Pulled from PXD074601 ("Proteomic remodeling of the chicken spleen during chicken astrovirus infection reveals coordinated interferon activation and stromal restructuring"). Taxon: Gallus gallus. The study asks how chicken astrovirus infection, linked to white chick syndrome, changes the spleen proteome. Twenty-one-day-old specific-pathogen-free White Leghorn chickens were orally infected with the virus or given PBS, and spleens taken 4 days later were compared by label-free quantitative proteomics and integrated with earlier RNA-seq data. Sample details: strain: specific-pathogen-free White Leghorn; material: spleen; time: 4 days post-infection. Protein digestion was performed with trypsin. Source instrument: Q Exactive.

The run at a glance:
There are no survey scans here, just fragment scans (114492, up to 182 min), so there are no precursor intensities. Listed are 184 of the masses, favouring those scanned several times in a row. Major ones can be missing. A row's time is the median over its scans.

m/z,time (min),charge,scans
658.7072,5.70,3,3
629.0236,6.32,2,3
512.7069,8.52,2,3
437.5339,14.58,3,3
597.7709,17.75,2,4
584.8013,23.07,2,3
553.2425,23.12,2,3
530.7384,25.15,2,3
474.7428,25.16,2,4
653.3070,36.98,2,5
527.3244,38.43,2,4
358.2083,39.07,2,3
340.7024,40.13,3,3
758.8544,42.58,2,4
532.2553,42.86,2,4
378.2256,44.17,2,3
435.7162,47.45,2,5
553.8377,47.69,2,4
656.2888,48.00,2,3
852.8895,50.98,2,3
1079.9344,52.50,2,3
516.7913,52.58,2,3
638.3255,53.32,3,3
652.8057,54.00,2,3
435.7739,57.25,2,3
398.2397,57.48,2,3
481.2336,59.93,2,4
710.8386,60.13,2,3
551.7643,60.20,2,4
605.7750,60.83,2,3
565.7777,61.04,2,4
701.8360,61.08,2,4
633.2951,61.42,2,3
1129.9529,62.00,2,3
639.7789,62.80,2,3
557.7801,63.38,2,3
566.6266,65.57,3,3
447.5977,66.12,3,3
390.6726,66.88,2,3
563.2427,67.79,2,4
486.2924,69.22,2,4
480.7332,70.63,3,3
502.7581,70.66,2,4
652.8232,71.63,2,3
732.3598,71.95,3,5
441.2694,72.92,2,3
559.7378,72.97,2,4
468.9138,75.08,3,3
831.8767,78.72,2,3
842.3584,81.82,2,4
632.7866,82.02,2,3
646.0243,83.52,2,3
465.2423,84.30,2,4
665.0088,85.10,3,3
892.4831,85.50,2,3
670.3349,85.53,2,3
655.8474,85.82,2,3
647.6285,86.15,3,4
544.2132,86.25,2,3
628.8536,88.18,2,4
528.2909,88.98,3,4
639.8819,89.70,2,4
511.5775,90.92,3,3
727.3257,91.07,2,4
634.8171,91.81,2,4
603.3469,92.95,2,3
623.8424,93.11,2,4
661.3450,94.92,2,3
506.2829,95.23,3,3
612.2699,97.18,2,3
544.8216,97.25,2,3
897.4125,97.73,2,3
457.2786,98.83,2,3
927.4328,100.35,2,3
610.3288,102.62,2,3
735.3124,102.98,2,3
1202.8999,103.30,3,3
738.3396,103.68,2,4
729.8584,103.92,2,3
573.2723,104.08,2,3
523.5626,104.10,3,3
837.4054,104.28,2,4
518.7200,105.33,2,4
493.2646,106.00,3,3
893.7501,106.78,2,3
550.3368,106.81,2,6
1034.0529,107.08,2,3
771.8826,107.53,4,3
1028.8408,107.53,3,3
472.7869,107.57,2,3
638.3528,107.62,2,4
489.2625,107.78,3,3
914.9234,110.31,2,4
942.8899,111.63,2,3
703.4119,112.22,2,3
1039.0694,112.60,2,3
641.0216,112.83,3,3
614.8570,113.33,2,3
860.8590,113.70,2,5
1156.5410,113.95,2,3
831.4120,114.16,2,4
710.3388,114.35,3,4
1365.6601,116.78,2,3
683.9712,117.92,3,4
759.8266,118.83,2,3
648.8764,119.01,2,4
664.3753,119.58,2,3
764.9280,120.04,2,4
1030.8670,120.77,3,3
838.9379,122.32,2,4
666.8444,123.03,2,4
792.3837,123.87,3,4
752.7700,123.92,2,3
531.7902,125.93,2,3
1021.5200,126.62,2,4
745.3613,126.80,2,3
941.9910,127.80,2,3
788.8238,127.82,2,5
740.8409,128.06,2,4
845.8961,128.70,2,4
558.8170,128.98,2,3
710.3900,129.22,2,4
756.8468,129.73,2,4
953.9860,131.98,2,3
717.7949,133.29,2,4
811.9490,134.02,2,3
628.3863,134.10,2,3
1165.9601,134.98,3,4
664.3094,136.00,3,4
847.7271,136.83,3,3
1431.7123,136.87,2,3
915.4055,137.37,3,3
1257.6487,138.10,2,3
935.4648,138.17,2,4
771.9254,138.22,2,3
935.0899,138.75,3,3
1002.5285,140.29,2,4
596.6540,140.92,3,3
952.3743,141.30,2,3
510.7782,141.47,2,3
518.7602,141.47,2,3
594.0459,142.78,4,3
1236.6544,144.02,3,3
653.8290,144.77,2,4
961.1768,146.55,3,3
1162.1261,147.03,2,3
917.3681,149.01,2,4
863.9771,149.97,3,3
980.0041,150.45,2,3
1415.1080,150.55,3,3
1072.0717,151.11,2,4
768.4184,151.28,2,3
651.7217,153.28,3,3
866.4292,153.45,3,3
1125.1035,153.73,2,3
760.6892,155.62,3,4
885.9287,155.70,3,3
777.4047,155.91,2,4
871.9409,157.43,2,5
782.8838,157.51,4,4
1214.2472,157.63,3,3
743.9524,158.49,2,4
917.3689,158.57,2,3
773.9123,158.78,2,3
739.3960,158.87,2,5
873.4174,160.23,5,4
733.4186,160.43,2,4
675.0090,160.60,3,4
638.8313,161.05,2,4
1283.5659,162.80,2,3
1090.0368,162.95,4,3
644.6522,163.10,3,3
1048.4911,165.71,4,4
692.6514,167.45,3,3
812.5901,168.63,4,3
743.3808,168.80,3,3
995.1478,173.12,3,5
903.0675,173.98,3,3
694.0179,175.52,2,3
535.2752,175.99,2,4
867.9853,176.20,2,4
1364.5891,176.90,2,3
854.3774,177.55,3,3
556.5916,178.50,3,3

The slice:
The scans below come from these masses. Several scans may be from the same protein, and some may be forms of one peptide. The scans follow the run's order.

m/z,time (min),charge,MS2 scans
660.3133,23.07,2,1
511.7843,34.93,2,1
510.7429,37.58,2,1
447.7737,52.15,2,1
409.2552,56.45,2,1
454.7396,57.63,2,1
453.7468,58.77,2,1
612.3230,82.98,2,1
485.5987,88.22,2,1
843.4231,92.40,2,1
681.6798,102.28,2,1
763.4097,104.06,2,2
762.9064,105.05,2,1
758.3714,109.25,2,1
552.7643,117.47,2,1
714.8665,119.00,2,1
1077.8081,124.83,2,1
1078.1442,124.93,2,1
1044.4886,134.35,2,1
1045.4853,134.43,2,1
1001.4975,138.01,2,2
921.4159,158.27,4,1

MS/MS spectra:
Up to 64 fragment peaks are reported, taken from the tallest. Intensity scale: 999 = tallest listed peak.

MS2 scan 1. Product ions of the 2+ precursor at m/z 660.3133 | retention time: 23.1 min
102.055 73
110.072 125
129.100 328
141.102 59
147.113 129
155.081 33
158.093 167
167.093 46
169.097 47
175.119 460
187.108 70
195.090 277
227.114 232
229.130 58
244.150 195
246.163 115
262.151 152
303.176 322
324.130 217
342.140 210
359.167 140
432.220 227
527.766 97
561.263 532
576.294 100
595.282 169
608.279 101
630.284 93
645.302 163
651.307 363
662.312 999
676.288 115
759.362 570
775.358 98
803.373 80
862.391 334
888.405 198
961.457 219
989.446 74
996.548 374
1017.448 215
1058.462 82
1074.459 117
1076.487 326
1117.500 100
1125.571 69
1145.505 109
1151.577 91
Ranked matches: {"SRDVSVDEEGAR": "confident"}
Matched peaks:
102.06,Imm-E
158.09,y1-NH3
169.10,internal VS-H2O
175.12,y1
187.11,internal VS
227.11,b2-NH3
229.13,y2-NH3
303.18,y3
342.14,b3-NH3
359.17,b3
432.22,y4
561.26,y5
608.28,y11-NH3 2+
651.31,precursor-H2O 2+
676.29,y6
759.36,b7
775.36,y7
862.39,y8
888.41,b8
961.46,y9
989.45,a9
1017.45,b9
1074.46,b10
1076.49,y10
1145.51,b11

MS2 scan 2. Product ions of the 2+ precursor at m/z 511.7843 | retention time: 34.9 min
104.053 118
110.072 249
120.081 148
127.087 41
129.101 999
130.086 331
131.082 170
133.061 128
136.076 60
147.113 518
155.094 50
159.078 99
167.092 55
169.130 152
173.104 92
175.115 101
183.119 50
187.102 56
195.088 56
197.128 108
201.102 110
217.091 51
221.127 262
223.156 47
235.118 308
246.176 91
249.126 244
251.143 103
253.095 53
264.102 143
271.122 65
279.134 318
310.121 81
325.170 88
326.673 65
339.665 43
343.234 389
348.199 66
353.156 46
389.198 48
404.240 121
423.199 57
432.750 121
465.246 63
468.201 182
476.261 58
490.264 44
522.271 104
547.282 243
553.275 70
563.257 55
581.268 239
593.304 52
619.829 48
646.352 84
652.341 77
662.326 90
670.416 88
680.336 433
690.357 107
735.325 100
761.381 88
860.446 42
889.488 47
Ranked matches: {"SAGHDLVPVK": "confident"}
Matched peaks:
110.07,Imm-H
129.10,y1-H2O
130.09,y1-NH3
131.08,a2
147.11,y1
159.08,b2
343.23,y3
353.16,b4
389.20,b8 2+
404.24,y7 2+
423.20,internal GHDL
432.75,y8 2+
465.25,internal HDLV
553.28,a6
563.26,b6-H2O
581.27,b6
652.34,a7
662.33,b7-H2O
670.42,y6
680.34,b7
Likely also present: AKPHIQVDVGGGQTK [z=3] - y5 490.26, y6 547.28, y7 646.35, y8 761.38, y9 860.45, b8 889.49

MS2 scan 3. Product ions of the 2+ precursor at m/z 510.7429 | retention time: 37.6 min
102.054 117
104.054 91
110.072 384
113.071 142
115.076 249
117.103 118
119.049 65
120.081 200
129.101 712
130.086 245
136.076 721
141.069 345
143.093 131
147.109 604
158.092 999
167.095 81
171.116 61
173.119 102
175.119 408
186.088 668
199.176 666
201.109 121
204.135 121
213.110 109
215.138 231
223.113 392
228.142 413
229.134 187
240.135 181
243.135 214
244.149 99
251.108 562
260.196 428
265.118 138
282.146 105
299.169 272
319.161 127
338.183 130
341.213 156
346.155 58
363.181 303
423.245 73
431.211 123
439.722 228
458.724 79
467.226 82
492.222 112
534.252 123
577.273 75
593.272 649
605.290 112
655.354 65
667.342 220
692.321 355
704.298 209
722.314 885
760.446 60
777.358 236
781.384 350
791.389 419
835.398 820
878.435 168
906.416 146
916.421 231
Ranked matches: {"NALETEGMR": "confident"}
Matched peaks:
102.05,Imm-E
104.05,Imm-M
158.09,a2
175.12,y1
186.09,b2
282.15,b3-NH3
299.17,b3
346.16,y3-NH3
363.18,y3
492.22,y4
593.27,y5
704.30,y6-H2O
722.31,y6
835.40,y7

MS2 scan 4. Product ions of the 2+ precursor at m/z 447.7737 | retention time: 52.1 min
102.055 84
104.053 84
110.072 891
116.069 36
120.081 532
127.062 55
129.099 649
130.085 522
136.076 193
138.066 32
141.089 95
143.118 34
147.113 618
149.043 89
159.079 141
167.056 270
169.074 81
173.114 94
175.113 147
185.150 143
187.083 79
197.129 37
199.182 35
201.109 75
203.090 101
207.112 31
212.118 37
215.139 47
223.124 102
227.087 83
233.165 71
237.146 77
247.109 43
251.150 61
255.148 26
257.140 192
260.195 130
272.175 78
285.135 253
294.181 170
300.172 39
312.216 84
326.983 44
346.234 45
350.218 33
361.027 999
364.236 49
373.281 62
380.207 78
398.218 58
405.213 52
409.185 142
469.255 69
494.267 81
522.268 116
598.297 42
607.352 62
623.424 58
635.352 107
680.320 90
Ranked matches: {"GDVHILLK": "confident"}
Matched peaks:
110.07,Imm-H
130.09,y1-NH3
147.11,y1
260.20,y2
312.22,y5 2+
350.22,internal VHI
364.24,internal HIL
373.28,y3
409.19,b4
522.27,b5
623.42,y5
635.35,b6

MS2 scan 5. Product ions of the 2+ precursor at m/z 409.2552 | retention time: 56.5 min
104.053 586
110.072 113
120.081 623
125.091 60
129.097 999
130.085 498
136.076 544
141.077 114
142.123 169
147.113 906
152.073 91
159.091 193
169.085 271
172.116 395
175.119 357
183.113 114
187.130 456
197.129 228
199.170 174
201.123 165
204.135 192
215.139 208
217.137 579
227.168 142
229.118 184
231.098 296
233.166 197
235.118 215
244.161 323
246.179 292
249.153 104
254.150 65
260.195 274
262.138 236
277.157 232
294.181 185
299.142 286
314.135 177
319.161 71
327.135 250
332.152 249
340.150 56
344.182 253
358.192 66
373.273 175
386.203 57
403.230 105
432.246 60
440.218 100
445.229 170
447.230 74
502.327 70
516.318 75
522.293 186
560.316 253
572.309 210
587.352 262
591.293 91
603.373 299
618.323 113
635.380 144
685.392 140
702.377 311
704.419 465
Ranked matches: {"ITTELLK": "tentative", "ITTEILK": "tentative"}
These differ only by I and L, which have the same mass.
Matched peaks (top candidate):
130.09,y1-NH3
147.11,y1
197.13,b2-H2O
215.14,b2
260.20,y2
344.18,internal TEL
445.23,b4
502.33,y4
603.37,y5
704.42,y6

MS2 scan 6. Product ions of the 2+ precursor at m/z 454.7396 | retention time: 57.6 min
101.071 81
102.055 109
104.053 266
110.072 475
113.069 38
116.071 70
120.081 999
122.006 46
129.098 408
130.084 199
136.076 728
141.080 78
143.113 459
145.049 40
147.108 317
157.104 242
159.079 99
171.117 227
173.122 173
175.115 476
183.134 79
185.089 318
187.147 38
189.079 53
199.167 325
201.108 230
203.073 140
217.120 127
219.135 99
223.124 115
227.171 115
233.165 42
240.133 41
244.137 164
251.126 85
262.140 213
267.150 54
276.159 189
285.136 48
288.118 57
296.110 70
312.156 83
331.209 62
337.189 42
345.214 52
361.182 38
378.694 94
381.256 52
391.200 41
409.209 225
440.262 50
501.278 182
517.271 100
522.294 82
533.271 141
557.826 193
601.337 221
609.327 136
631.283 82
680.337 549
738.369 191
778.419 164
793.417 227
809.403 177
Ranked matches: {"VAESLFDK": "confident"}
Matched peaks:
102.06,Imm-E
120.08,Imm-F
262.14,y2
391.20,y3-H2O
409.21,y3
522.29,y4
609.33,y5
738.37,y6
809.40,y7

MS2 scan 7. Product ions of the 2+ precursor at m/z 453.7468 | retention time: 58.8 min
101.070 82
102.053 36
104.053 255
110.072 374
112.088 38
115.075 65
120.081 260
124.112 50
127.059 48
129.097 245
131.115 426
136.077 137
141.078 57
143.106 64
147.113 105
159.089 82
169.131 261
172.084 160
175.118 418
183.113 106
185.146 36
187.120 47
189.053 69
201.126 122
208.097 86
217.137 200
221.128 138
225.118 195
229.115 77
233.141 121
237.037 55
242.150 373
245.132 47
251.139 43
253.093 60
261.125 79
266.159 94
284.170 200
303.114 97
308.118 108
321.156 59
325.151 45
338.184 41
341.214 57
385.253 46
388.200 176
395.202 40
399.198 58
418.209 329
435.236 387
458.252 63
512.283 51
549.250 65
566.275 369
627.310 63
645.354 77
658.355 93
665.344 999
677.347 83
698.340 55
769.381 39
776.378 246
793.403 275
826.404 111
Ranked matches: {"IQVMPYR": "confident"}
Matched peaks:
101.07,Imm-Q
104.05,Imm-M
112.09,Imm-R-NH3
136.08,Imm-Y
175.12,y1
242.15,b2
261.13,internal PY
321.16,y2-NH3
338.18,y2
418.21,y3-NH3
435.24,y3
549.25,y4-NH3
566.28,y4
665.34,y5
776.38,y6-NH3
793.40,y6

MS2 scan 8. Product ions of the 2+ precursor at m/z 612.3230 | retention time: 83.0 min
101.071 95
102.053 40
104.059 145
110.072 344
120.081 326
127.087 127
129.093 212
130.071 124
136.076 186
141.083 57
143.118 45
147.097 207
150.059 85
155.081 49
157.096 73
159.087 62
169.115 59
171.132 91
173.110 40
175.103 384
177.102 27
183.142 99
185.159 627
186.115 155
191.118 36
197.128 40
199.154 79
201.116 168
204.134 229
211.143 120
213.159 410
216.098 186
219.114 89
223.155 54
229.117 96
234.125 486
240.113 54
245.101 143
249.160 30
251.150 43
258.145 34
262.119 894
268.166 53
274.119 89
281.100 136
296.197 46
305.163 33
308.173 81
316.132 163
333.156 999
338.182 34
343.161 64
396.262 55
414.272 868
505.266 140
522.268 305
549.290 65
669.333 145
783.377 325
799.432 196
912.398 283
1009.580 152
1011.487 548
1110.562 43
Ranked matches: {"LVVENFPSYR": "confident"}
Matched peaks:
120.08,Imm-F
136.08,Imm-Y
213.16,b2
338.18,y2
343.16,internal VEN
522.27,y4
669.33,y5
783.38,y6
799.43,b7
1011.49,y8
1110.56,y9

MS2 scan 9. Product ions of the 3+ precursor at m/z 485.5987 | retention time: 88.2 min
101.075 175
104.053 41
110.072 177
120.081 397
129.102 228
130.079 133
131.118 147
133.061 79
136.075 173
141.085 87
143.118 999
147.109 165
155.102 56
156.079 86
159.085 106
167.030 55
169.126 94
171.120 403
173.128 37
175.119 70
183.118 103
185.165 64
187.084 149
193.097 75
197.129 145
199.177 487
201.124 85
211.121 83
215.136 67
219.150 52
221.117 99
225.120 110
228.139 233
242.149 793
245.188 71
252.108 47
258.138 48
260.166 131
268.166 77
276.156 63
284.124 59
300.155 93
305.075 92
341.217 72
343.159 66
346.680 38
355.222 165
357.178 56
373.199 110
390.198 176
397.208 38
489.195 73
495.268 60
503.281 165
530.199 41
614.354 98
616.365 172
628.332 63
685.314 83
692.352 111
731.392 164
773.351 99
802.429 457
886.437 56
Ranked matches: {"INLNLLYDHNPK isolated at M+1": "leaning"}
Matched peaks:
110.07,Imm-H
129.10,y1-H2O
136.08,Imm-Y
147.11,y1
228.14,b2
341.22,b3
495.27,y4
773.35,y6
886.44,y7

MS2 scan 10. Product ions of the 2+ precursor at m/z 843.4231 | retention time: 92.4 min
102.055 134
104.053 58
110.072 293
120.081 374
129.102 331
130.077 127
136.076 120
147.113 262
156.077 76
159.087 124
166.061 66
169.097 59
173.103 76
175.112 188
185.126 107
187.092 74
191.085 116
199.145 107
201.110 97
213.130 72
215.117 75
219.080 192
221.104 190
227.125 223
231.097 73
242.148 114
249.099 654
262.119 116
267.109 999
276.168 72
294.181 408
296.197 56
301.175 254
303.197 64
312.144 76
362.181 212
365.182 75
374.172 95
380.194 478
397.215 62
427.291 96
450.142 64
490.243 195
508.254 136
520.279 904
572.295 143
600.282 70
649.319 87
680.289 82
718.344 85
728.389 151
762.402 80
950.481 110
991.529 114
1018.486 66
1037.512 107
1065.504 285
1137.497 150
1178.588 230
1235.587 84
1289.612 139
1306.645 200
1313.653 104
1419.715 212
Ranked matches: {"EHLQLDSTLEPEFK": "confident"}
Matched peaks:
102.06,a1
110.07,Imm-H
120.08,Imm-F
129.10,y1-H2O
147.11,y1
242.15,internal LQ
249.10,b2-H2O
267.11,b2
276.17,y2-H2O
294.18,y2
362.18,b3-H2O
374.17,internal PEF
380.19,b3
490.24,b4-H2O
508.25,b4
520.28,y4
649.32,y5
718.34,b6-H2O
762.40,y6
950.48,y8
1037.51,b9
1065.50,y9
1178.59,y10
1289.61,y11-NH3
1306.65,y11
1419.72,y12

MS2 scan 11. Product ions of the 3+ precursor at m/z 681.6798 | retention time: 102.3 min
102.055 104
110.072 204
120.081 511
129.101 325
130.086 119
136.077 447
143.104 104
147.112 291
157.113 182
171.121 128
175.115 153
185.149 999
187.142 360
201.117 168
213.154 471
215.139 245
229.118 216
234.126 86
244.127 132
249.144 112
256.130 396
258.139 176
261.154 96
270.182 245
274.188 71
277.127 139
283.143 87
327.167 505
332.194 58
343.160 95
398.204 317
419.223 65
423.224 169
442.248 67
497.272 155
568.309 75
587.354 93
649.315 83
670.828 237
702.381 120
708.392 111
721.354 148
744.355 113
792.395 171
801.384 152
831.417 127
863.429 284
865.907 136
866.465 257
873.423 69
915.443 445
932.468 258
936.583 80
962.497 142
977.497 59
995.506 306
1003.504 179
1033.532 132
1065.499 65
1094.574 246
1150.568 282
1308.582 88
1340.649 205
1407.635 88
Ranked matches: {"LVVENFPSYRDEAVFEK isolated at M+1": "fairly confident"}
Matched peaks:
102.06,Imm-E
120.08,Imm-F
129.10,y1-H2O
130.09,y1-NH3
136.08,Imm-Y
147.11,y1
343.16,internal VEN
423.22,y3
670.83,y11 2+
702.38,b6
744.36,y12 2+
801.38,y13 2+
865.91,y14 2+
915.44,y15 2+
1340.65,y11

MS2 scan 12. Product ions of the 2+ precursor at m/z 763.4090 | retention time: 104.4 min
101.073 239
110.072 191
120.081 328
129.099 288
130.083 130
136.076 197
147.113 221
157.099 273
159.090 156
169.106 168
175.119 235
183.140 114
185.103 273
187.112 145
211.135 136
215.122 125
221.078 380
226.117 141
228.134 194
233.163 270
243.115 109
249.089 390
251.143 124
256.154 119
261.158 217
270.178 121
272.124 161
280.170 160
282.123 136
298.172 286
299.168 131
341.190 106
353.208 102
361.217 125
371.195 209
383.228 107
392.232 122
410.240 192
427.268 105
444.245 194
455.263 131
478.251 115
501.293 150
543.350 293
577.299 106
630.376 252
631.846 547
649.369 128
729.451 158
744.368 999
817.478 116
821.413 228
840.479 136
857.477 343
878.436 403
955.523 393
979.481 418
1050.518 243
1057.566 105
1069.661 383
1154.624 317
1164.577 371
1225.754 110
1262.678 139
Ranked matches: {"VGVDPSIIPADQWK isolated at M+1": "leaning"}
Matched peaks:
147.11,y1
157.10,b2
159.09,Imm-W
371.20,b4
744.37,y6
1057.57,y9
1154.62,y10

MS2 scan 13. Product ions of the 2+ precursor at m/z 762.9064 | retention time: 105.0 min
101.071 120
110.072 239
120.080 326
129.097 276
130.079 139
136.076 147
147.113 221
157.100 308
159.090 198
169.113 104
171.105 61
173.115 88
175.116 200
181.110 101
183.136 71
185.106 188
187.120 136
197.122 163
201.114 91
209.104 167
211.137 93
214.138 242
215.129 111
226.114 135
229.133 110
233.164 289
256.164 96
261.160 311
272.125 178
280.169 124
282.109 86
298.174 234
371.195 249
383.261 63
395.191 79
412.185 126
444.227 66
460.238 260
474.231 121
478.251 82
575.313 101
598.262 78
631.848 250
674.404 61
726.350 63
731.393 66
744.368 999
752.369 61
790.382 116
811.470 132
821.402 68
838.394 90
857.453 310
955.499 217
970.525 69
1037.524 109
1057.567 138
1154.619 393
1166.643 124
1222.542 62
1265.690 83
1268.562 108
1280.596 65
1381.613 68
Ranked matches: {"VGVDPSIIPADQWK": "confident"}
Matched peaks:
101.07,Imm-Q
147.11,y1
157.10,b2
159.09,Imm-W
256.16,b3
272.13,internal GVD
298.17,internal PSI
371.20,b4
412.19,internal PADQ
444.23,y3-NH3
598.26,internal PADQW
726.35,y6-H2O
744.37,y6
857.45,y7
970.53,y8
1057.57,y9
1154.62,y10

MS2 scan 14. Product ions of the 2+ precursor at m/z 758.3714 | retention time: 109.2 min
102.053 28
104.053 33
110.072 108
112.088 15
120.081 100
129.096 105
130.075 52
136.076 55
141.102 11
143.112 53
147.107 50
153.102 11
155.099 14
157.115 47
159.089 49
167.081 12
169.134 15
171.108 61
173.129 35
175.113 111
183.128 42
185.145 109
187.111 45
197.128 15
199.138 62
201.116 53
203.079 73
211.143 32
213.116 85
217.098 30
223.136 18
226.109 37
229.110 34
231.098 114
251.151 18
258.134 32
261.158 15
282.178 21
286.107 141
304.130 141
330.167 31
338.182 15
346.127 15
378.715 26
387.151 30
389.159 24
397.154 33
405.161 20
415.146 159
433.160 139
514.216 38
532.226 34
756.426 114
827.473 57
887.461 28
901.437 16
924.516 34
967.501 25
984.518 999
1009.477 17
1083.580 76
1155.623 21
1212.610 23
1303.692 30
Ranked matches: {"SDTEVPMPLLEER": "fairly confident"}
Matched peaks:
102.05,Imm-E
104.05,Imm-M
112.09,Imm-R-NH3
169.13,internal VP-CO
197.13,internal VP
211.14,internal PL
231.10,internal TE
286.11,b3-H2O
330.17,internal TEV
378.72,y6 2+
405.16,a4
415.15,b4-H2O
433.16,b4
514.22,b5-H2O
532.23,b5
756.43,y6
887.46,y7
967.50,y8-NH3
984.52,y8
1083.58,y9
1212.61,y10

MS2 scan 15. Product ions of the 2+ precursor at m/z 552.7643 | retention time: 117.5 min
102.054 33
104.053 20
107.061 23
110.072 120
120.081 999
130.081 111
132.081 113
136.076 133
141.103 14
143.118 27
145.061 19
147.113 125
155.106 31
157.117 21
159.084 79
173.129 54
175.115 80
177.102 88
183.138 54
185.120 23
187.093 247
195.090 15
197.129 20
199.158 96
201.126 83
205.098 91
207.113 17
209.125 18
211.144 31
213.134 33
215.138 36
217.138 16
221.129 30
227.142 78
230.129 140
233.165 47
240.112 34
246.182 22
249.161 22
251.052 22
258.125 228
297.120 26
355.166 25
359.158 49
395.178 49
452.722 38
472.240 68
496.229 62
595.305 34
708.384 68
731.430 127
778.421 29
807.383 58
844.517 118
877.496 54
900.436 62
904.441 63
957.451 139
Ranked matches: {"FGGSFLTC(mmts)VK": "confident"}
Matched peaks:
120.08,Imm-F
147.11,y1
177.10,a2
205.10,b2
246.18,y2
395.18,y3
900.44,y8
957.45,y9

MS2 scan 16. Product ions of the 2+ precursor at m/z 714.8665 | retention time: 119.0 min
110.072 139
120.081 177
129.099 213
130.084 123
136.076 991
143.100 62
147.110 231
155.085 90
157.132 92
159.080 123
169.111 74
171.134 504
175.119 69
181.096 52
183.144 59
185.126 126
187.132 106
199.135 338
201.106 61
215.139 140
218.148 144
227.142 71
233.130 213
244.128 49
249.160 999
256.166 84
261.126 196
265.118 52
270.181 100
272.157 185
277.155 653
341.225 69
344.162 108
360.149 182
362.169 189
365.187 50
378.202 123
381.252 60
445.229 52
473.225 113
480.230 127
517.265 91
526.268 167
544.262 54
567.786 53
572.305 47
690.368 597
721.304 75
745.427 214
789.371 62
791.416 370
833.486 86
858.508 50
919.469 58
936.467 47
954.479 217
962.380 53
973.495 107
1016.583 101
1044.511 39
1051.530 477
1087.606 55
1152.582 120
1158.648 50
Ranked matches: {"YLTPYTPIC(mmts)IAK": "confident"}
Matched peaks:
130.08,y1-NH3
136.08,Imm-Y
215.14,internal LT
218.15,y2
249.16,a2
265.12,internal YT
277.16,b2
344.16,internal TPY-H2O
362.17,internal TPY
378.20,b3
473.23,internal PIC(mmts)I
480.23,y4
517.27,y9-H2O 2+
526.27,y9 2+
544.26,internal PIC(mmts)IA
567.79,y10-H2O 2+
572.31,internal PYTPI
690.37,y6
721.30,internal PYTPIC(mmts)
791.42,y7
936.47,y8-H2O
954.48,y8
1051.53,y9
1152.58,y10

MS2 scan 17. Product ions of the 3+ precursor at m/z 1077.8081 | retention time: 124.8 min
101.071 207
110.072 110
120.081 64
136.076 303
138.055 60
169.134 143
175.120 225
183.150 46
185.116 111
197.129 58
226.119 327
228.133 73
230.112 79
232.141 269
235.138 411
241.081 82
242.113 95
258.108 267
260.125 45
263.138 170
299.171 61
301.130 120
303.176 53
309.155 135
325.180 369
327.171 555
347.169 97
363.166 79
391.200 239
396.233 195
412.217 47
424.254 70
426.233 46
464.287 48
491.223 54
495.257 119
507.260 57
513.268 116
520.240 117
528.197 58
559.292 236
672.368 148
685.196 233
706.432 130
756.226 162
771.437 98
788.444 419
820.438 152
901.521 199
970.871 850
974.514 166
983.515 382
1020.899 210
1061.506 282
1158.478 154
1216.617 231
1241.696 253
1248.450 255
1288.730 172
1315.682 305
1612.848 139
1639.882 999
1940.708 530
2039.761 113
Ranked matches: {"YVQEPVQAYIVPSGDAHQSEYIAPC(mmts)DC(mmts)R isolated at M+1": "fairly confident"}
Matched peaks:
101.07,Imm-Q
110.07,Imm-H
136.08,Imm-Y
175.12,y1
242.11,internal PSG
263.14,b2
299.17,internal VQA
363.17,internal QAY
391.20,b3
520.24,b4
672.37,internal PVQAYI
685.20,y5
756.23,y6
970.87,y17 2+
1061.51,b9-NH3
1158.48,y20 2+
1248.45,y10
1940.71,y17

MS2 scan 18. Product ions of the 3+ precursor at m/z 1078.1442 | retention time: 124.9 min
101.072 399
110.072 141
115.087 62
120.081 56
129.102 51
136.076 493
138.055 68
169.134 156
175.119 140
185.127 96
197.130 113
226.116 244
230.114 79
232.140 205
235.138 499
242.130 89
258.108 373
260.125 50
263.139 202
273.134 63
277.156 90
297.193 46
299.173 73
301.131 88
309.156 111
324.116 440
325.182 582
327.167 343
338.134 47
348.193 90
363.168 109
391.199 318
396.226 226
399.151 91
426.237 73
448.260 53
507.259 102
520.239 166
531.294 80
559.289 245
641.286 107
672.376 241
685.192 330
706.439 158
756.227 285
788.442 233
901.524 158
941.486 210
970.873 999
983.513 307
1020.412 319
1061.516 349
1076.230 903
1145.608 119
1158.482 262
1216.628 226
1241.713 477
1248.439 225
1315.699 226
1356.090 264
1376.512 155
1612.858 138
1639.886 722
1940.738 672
Ranked matches: {"YVQEPVQAYIVPSGDAHQSEYIAPC(mmts)DC(mmts)R isolated at M+2": "fairly confident"}
Matched peaks:
101.07,Imm-Q
110.07,Imm-H
136.08,Imm-Y
175.12,y1
263.14,b2
299.17,internal VQA
324.12,y2
348.19,internal AYI
363.17,internal QAY
391.20,b3
396.23,internal PVQA
520.24,b4
559.29,internal PVQAY
672.38,internal PVQAYI
685.19,y5
756.23,y6
970.87,y17 2+
1020.41,y18 2+
1158.48,y20 2+
1356.09,y24 2+
1376.51,y11
1940.74,y17

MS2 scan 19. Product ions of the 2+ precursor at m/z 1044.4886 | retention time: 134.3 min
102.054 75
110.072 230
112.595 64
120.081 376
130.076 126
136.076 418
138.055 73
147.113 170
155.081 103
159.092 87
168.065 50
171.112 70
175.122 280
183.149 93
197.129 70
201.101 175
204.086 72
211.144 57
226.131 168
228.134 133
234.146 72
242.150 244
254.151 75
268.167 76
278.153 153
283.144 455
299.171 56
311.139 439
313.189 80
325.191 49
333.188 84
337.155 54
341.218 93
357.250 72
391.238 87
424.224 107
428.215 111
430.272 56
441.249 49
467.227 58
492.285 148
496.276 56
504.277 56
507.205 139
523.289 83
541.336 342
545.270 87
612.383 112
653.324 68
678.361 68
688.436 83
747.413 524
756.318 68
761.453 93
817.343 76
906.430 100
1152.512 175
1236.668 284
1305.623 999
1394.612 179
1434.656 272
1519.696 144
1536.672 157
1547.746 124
Ranked matches: {"YFLQAANQMDNNWTLMK": "confident"}
Matched peaks:
120.08,Imm-F
136.08,Imm-Y
147.11,y1
159.09,Imm-W
278.15,y2
283.14,a2
311.14,b2
313.19,internal LQA
391.24,y3
424.22,b3
492.29,y4
678.36,y5
1152.51,y9
1394.61,y11
1536.67,y13

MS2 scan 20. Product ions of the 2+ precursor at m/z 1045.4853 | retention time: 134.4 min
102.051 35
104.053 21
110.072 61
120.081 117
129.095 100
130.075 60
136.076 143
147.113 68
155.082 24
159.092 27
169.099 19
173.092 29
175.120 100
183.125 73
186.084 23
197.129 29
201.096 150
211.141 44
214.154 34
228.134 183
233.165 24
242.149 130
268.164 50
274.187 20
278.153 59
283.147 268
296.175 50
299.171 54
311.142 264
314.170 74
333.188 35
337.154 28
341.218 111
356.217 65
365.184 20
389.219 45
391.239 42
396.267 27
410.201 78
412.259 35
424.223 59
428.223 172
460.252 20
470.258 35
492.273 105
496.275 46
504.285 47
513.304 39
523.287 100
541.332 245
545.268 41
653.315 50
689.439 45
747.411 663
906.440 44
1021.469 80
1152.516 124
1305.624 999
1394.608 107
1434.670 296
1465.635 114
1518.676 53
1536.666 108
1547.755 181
Ranked matches: {"YFLQAANQMDNNWTLMK isolated at M+2": "fairly confident", "YFLQ(deam)AANQMDNNWTLMK isolated at M+1": "doubtful"}
Deamidation and a 13C precursor both add about 1 Da.
Matched peaks (top candidate):
104.05,Imm-M
120.08,Imm-F
136.08,Imm-Y
147.11,y1
159.09,Imm-W
278.15,y2
283.15,a2
311.14,b2
389.22,internal FLQ
391.24,y3
424.22,b3
460.25,internal FLQA
906.44,y7
1021.47,y8
1152.52,y9
1394.61,y11
1465.64,y12
1518.68,y13-H2O
1536.67,y13

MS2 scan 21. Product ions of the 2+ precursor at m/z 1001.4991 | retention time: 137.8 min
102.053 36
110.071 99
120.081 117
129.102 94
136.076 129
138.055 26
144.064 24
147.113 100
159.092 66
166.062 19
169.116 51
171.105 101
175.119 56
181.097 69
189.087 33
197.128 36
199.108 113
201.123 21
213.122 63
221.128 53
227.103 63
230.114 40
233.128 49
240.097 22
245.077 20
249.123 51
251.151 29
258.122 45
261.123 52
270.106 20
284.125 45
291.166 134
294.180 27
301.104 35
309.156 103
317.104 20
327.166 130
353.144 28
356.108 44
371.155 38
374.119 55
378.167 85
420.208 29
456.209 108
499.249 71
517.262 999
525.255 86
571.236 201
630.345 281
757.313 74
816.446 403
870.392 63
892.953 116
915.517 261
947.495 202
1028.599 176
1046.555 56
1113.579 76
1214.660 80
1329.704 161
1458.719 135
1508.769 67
Ranked matches: {"DTPTQEDWLVSVLPEGSK isolated at M+1": "confident"}
Matched peaks:
129.10,y1-H2O
147.11,y1
159.09,Imm-W
181.10,internal TP-H2O
189.09,a2
199.11,internal TP
227.10,internal PE
230.11,internal TQ
245.08,internal ED
284.13,internal PEG
291.17,y3
309.16,internal PTQ-H2O
327.17,internal PTQ
371.16,internal PEGS
420.21,y4
456.21,internal PTQE
499.25,y5-H2O
517.26,y5
571.24,internal PTQED
630.35,y6
757.31,internal PTQEDW
816.45,y8
892.95,y16 2+
915.52,y9
1028.60,y10
1329.70,y12

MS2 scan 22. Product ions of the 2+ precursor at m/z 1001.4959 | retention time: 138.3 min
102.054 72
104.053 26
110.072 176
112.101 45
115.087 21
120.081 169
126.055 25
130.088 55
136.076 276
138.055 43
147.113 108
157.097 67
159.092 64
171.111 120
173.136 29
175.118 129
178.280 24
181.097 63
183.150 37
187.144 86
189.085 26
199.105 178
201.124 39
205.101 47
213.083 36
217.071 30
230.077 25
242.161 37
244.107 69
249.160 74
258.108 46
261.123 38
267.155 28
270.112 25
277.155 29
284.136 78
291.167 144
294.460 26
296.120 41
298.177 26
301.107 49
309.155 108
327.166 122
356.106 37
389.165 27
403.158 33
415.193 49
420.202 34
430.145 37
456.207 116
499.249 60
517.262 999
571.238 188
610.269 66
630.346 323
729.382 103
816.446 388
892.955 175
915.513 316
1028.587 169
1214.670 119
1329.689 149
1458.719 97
Ranked matches: {"DTPTQEDWLVSVLPEGSK isolated at M+1": "confident"}
Matched peaks:
102.05,Imm-E
130.09,y1-NH3
147.11,y1
159.09,Imm-W
189.09,a2
258.11,internal QE
291.17,y3
296.12,b3-H2O
309.16,internal PTQ-H2O
327.17,internal PTQ
420.20,y4
456.21,internal PTQE
499.25,y5-H2O
517.26,y5
571.24,internal PTQED
630.35,y6
816.45,y8
892.96,y16 2+
915.51,y9
1028.59,y10
1214.67,y11
1329.69,y12
1458.72,y13

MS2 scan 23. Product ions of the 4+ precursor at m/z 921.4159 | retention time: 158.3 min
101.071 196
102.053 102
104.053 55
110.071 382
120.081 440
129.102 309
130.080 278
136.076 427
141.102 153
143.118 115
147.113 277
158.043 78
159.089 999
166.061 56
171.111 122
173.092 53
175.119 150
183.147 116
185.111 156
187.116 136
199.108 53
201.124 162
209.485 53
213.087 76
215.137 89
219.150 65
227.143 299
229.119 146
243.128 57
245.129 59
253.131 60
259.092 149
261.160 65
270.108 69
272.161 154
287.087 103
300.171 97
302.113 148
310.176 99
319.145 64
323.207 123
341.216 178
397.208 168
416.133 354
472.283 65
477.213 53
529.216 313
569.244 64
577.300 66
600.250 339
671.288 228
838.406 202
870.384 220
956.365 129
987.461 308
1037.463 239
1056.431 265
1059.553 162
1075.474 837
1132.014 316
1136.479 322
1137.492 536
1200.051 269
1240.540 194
Ranked matches: {"SALWDC(mmts)GLDYLHGTGHGVGSFLNVHEGPC(mmts)GISYK isolated at M+1": "fairly confident"}
Matched peaks:
110.07,Imm-H
120.08,Imm-F
129.10,y1-H2O
136.08,Imm-Y
147.11,y1
199.11,y3 2+
272.16,b3
310.18,y2
397.21,y3
870.38,y8
987.46,y28 3+
1075.47,y30 3+
1136.48,y10
1137.49,y31 3+
1200.05,y23 2+

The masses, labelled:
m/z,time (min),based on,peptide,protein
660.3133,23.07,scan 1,SRDVSVDEEGAR,QNG1
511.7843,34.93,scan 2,SAGHDLVPVK,XPNPEP1
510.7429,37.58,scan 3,NALETEGMR,XPNPEP1
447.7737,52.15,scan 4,GDVHILLK,IKBKAP
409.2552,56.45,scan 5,ITTELLK (I or L uncertain),XPNPEP1
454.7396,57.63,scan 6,VAESLFDK,QNG1
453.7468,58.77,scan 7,IQVMPYR,XPNPEP1
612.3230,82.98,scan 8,LVVENFPSYR,QNG1
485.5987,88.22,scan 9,INLNLLYDHNPK isolated at M+1 (uncertain),"IKBKAP, if the peptide is right"
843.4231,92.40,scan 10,EHLQLDSTLEPEFK,XPNPEP1
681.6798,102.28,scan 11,LVVENFPSYRDEAVFEK isolated at M+1,QNG1
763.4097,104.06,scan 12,VGVDPSIIPADQWK isolated at M+1 (uncertain),"XPNPEP1, if the peptide is right"
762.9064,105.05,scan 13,VGVDPSIIPADQWK,XPNPEP1
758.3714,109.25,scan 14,SDTEVPMPLLEER,QNG1
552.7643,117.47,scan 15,FGGSFLTC(mmts)VK,QNG1
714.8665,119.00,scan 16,YLTPYTPIC(mmts)IAK,XPNPEP1
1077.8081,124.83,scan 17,YVQEPVQAYIVPSGDAHQSEYIAPC(mmts)DC(mmts)R isolated at M+1,XPNPEP1
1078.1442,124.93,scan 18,YVQEPVQAYIVPSGDAHQSEYIAPC(mmts)DC(mmts)R isolated at M+2,XPNPEP1
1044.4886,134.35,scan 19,YFLQAANQMDNNWTLMK,XPNPEP1
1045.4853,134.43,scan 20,YFLQAANQMDNNWTLMK isolated at M+2,XPNPEP1
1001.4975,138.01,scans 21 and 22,DTPTQEDWLVSVLPEGSK isolated at M+1,XPNPEP1
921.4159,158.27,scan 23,SALWDC(mmts)GLDYLHGTGHGVGSFLNVHEGPC(mmts)GISYK isolated at M+1,XPNPEP1

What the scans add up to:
- Scans 1, 6, 8, 11, 14 and 15: 6 peptides of Queuosine 5'-phosphate N-glycosylase/hydrolase (QNG1, E1C455). These scans cover residues 18-29, 31-38, 136-148, 163-172 and 184-200 of its 341 residues.
- Scans 2, 3, 5, 7, 10, 13, 16, 17, 18, 19, 20, 21, 22 and 23: 11 peptides of Xaa-Pro aminopeptidase 1 (XPNPEP1, A0A8V0ZD89). These scans cover residues 5-11, 22-49, 78-94, 99-130, 138-147, 249-269, 308-319, 323-331 and 474-507 of its 623 residues. Scan 12 may belong here too.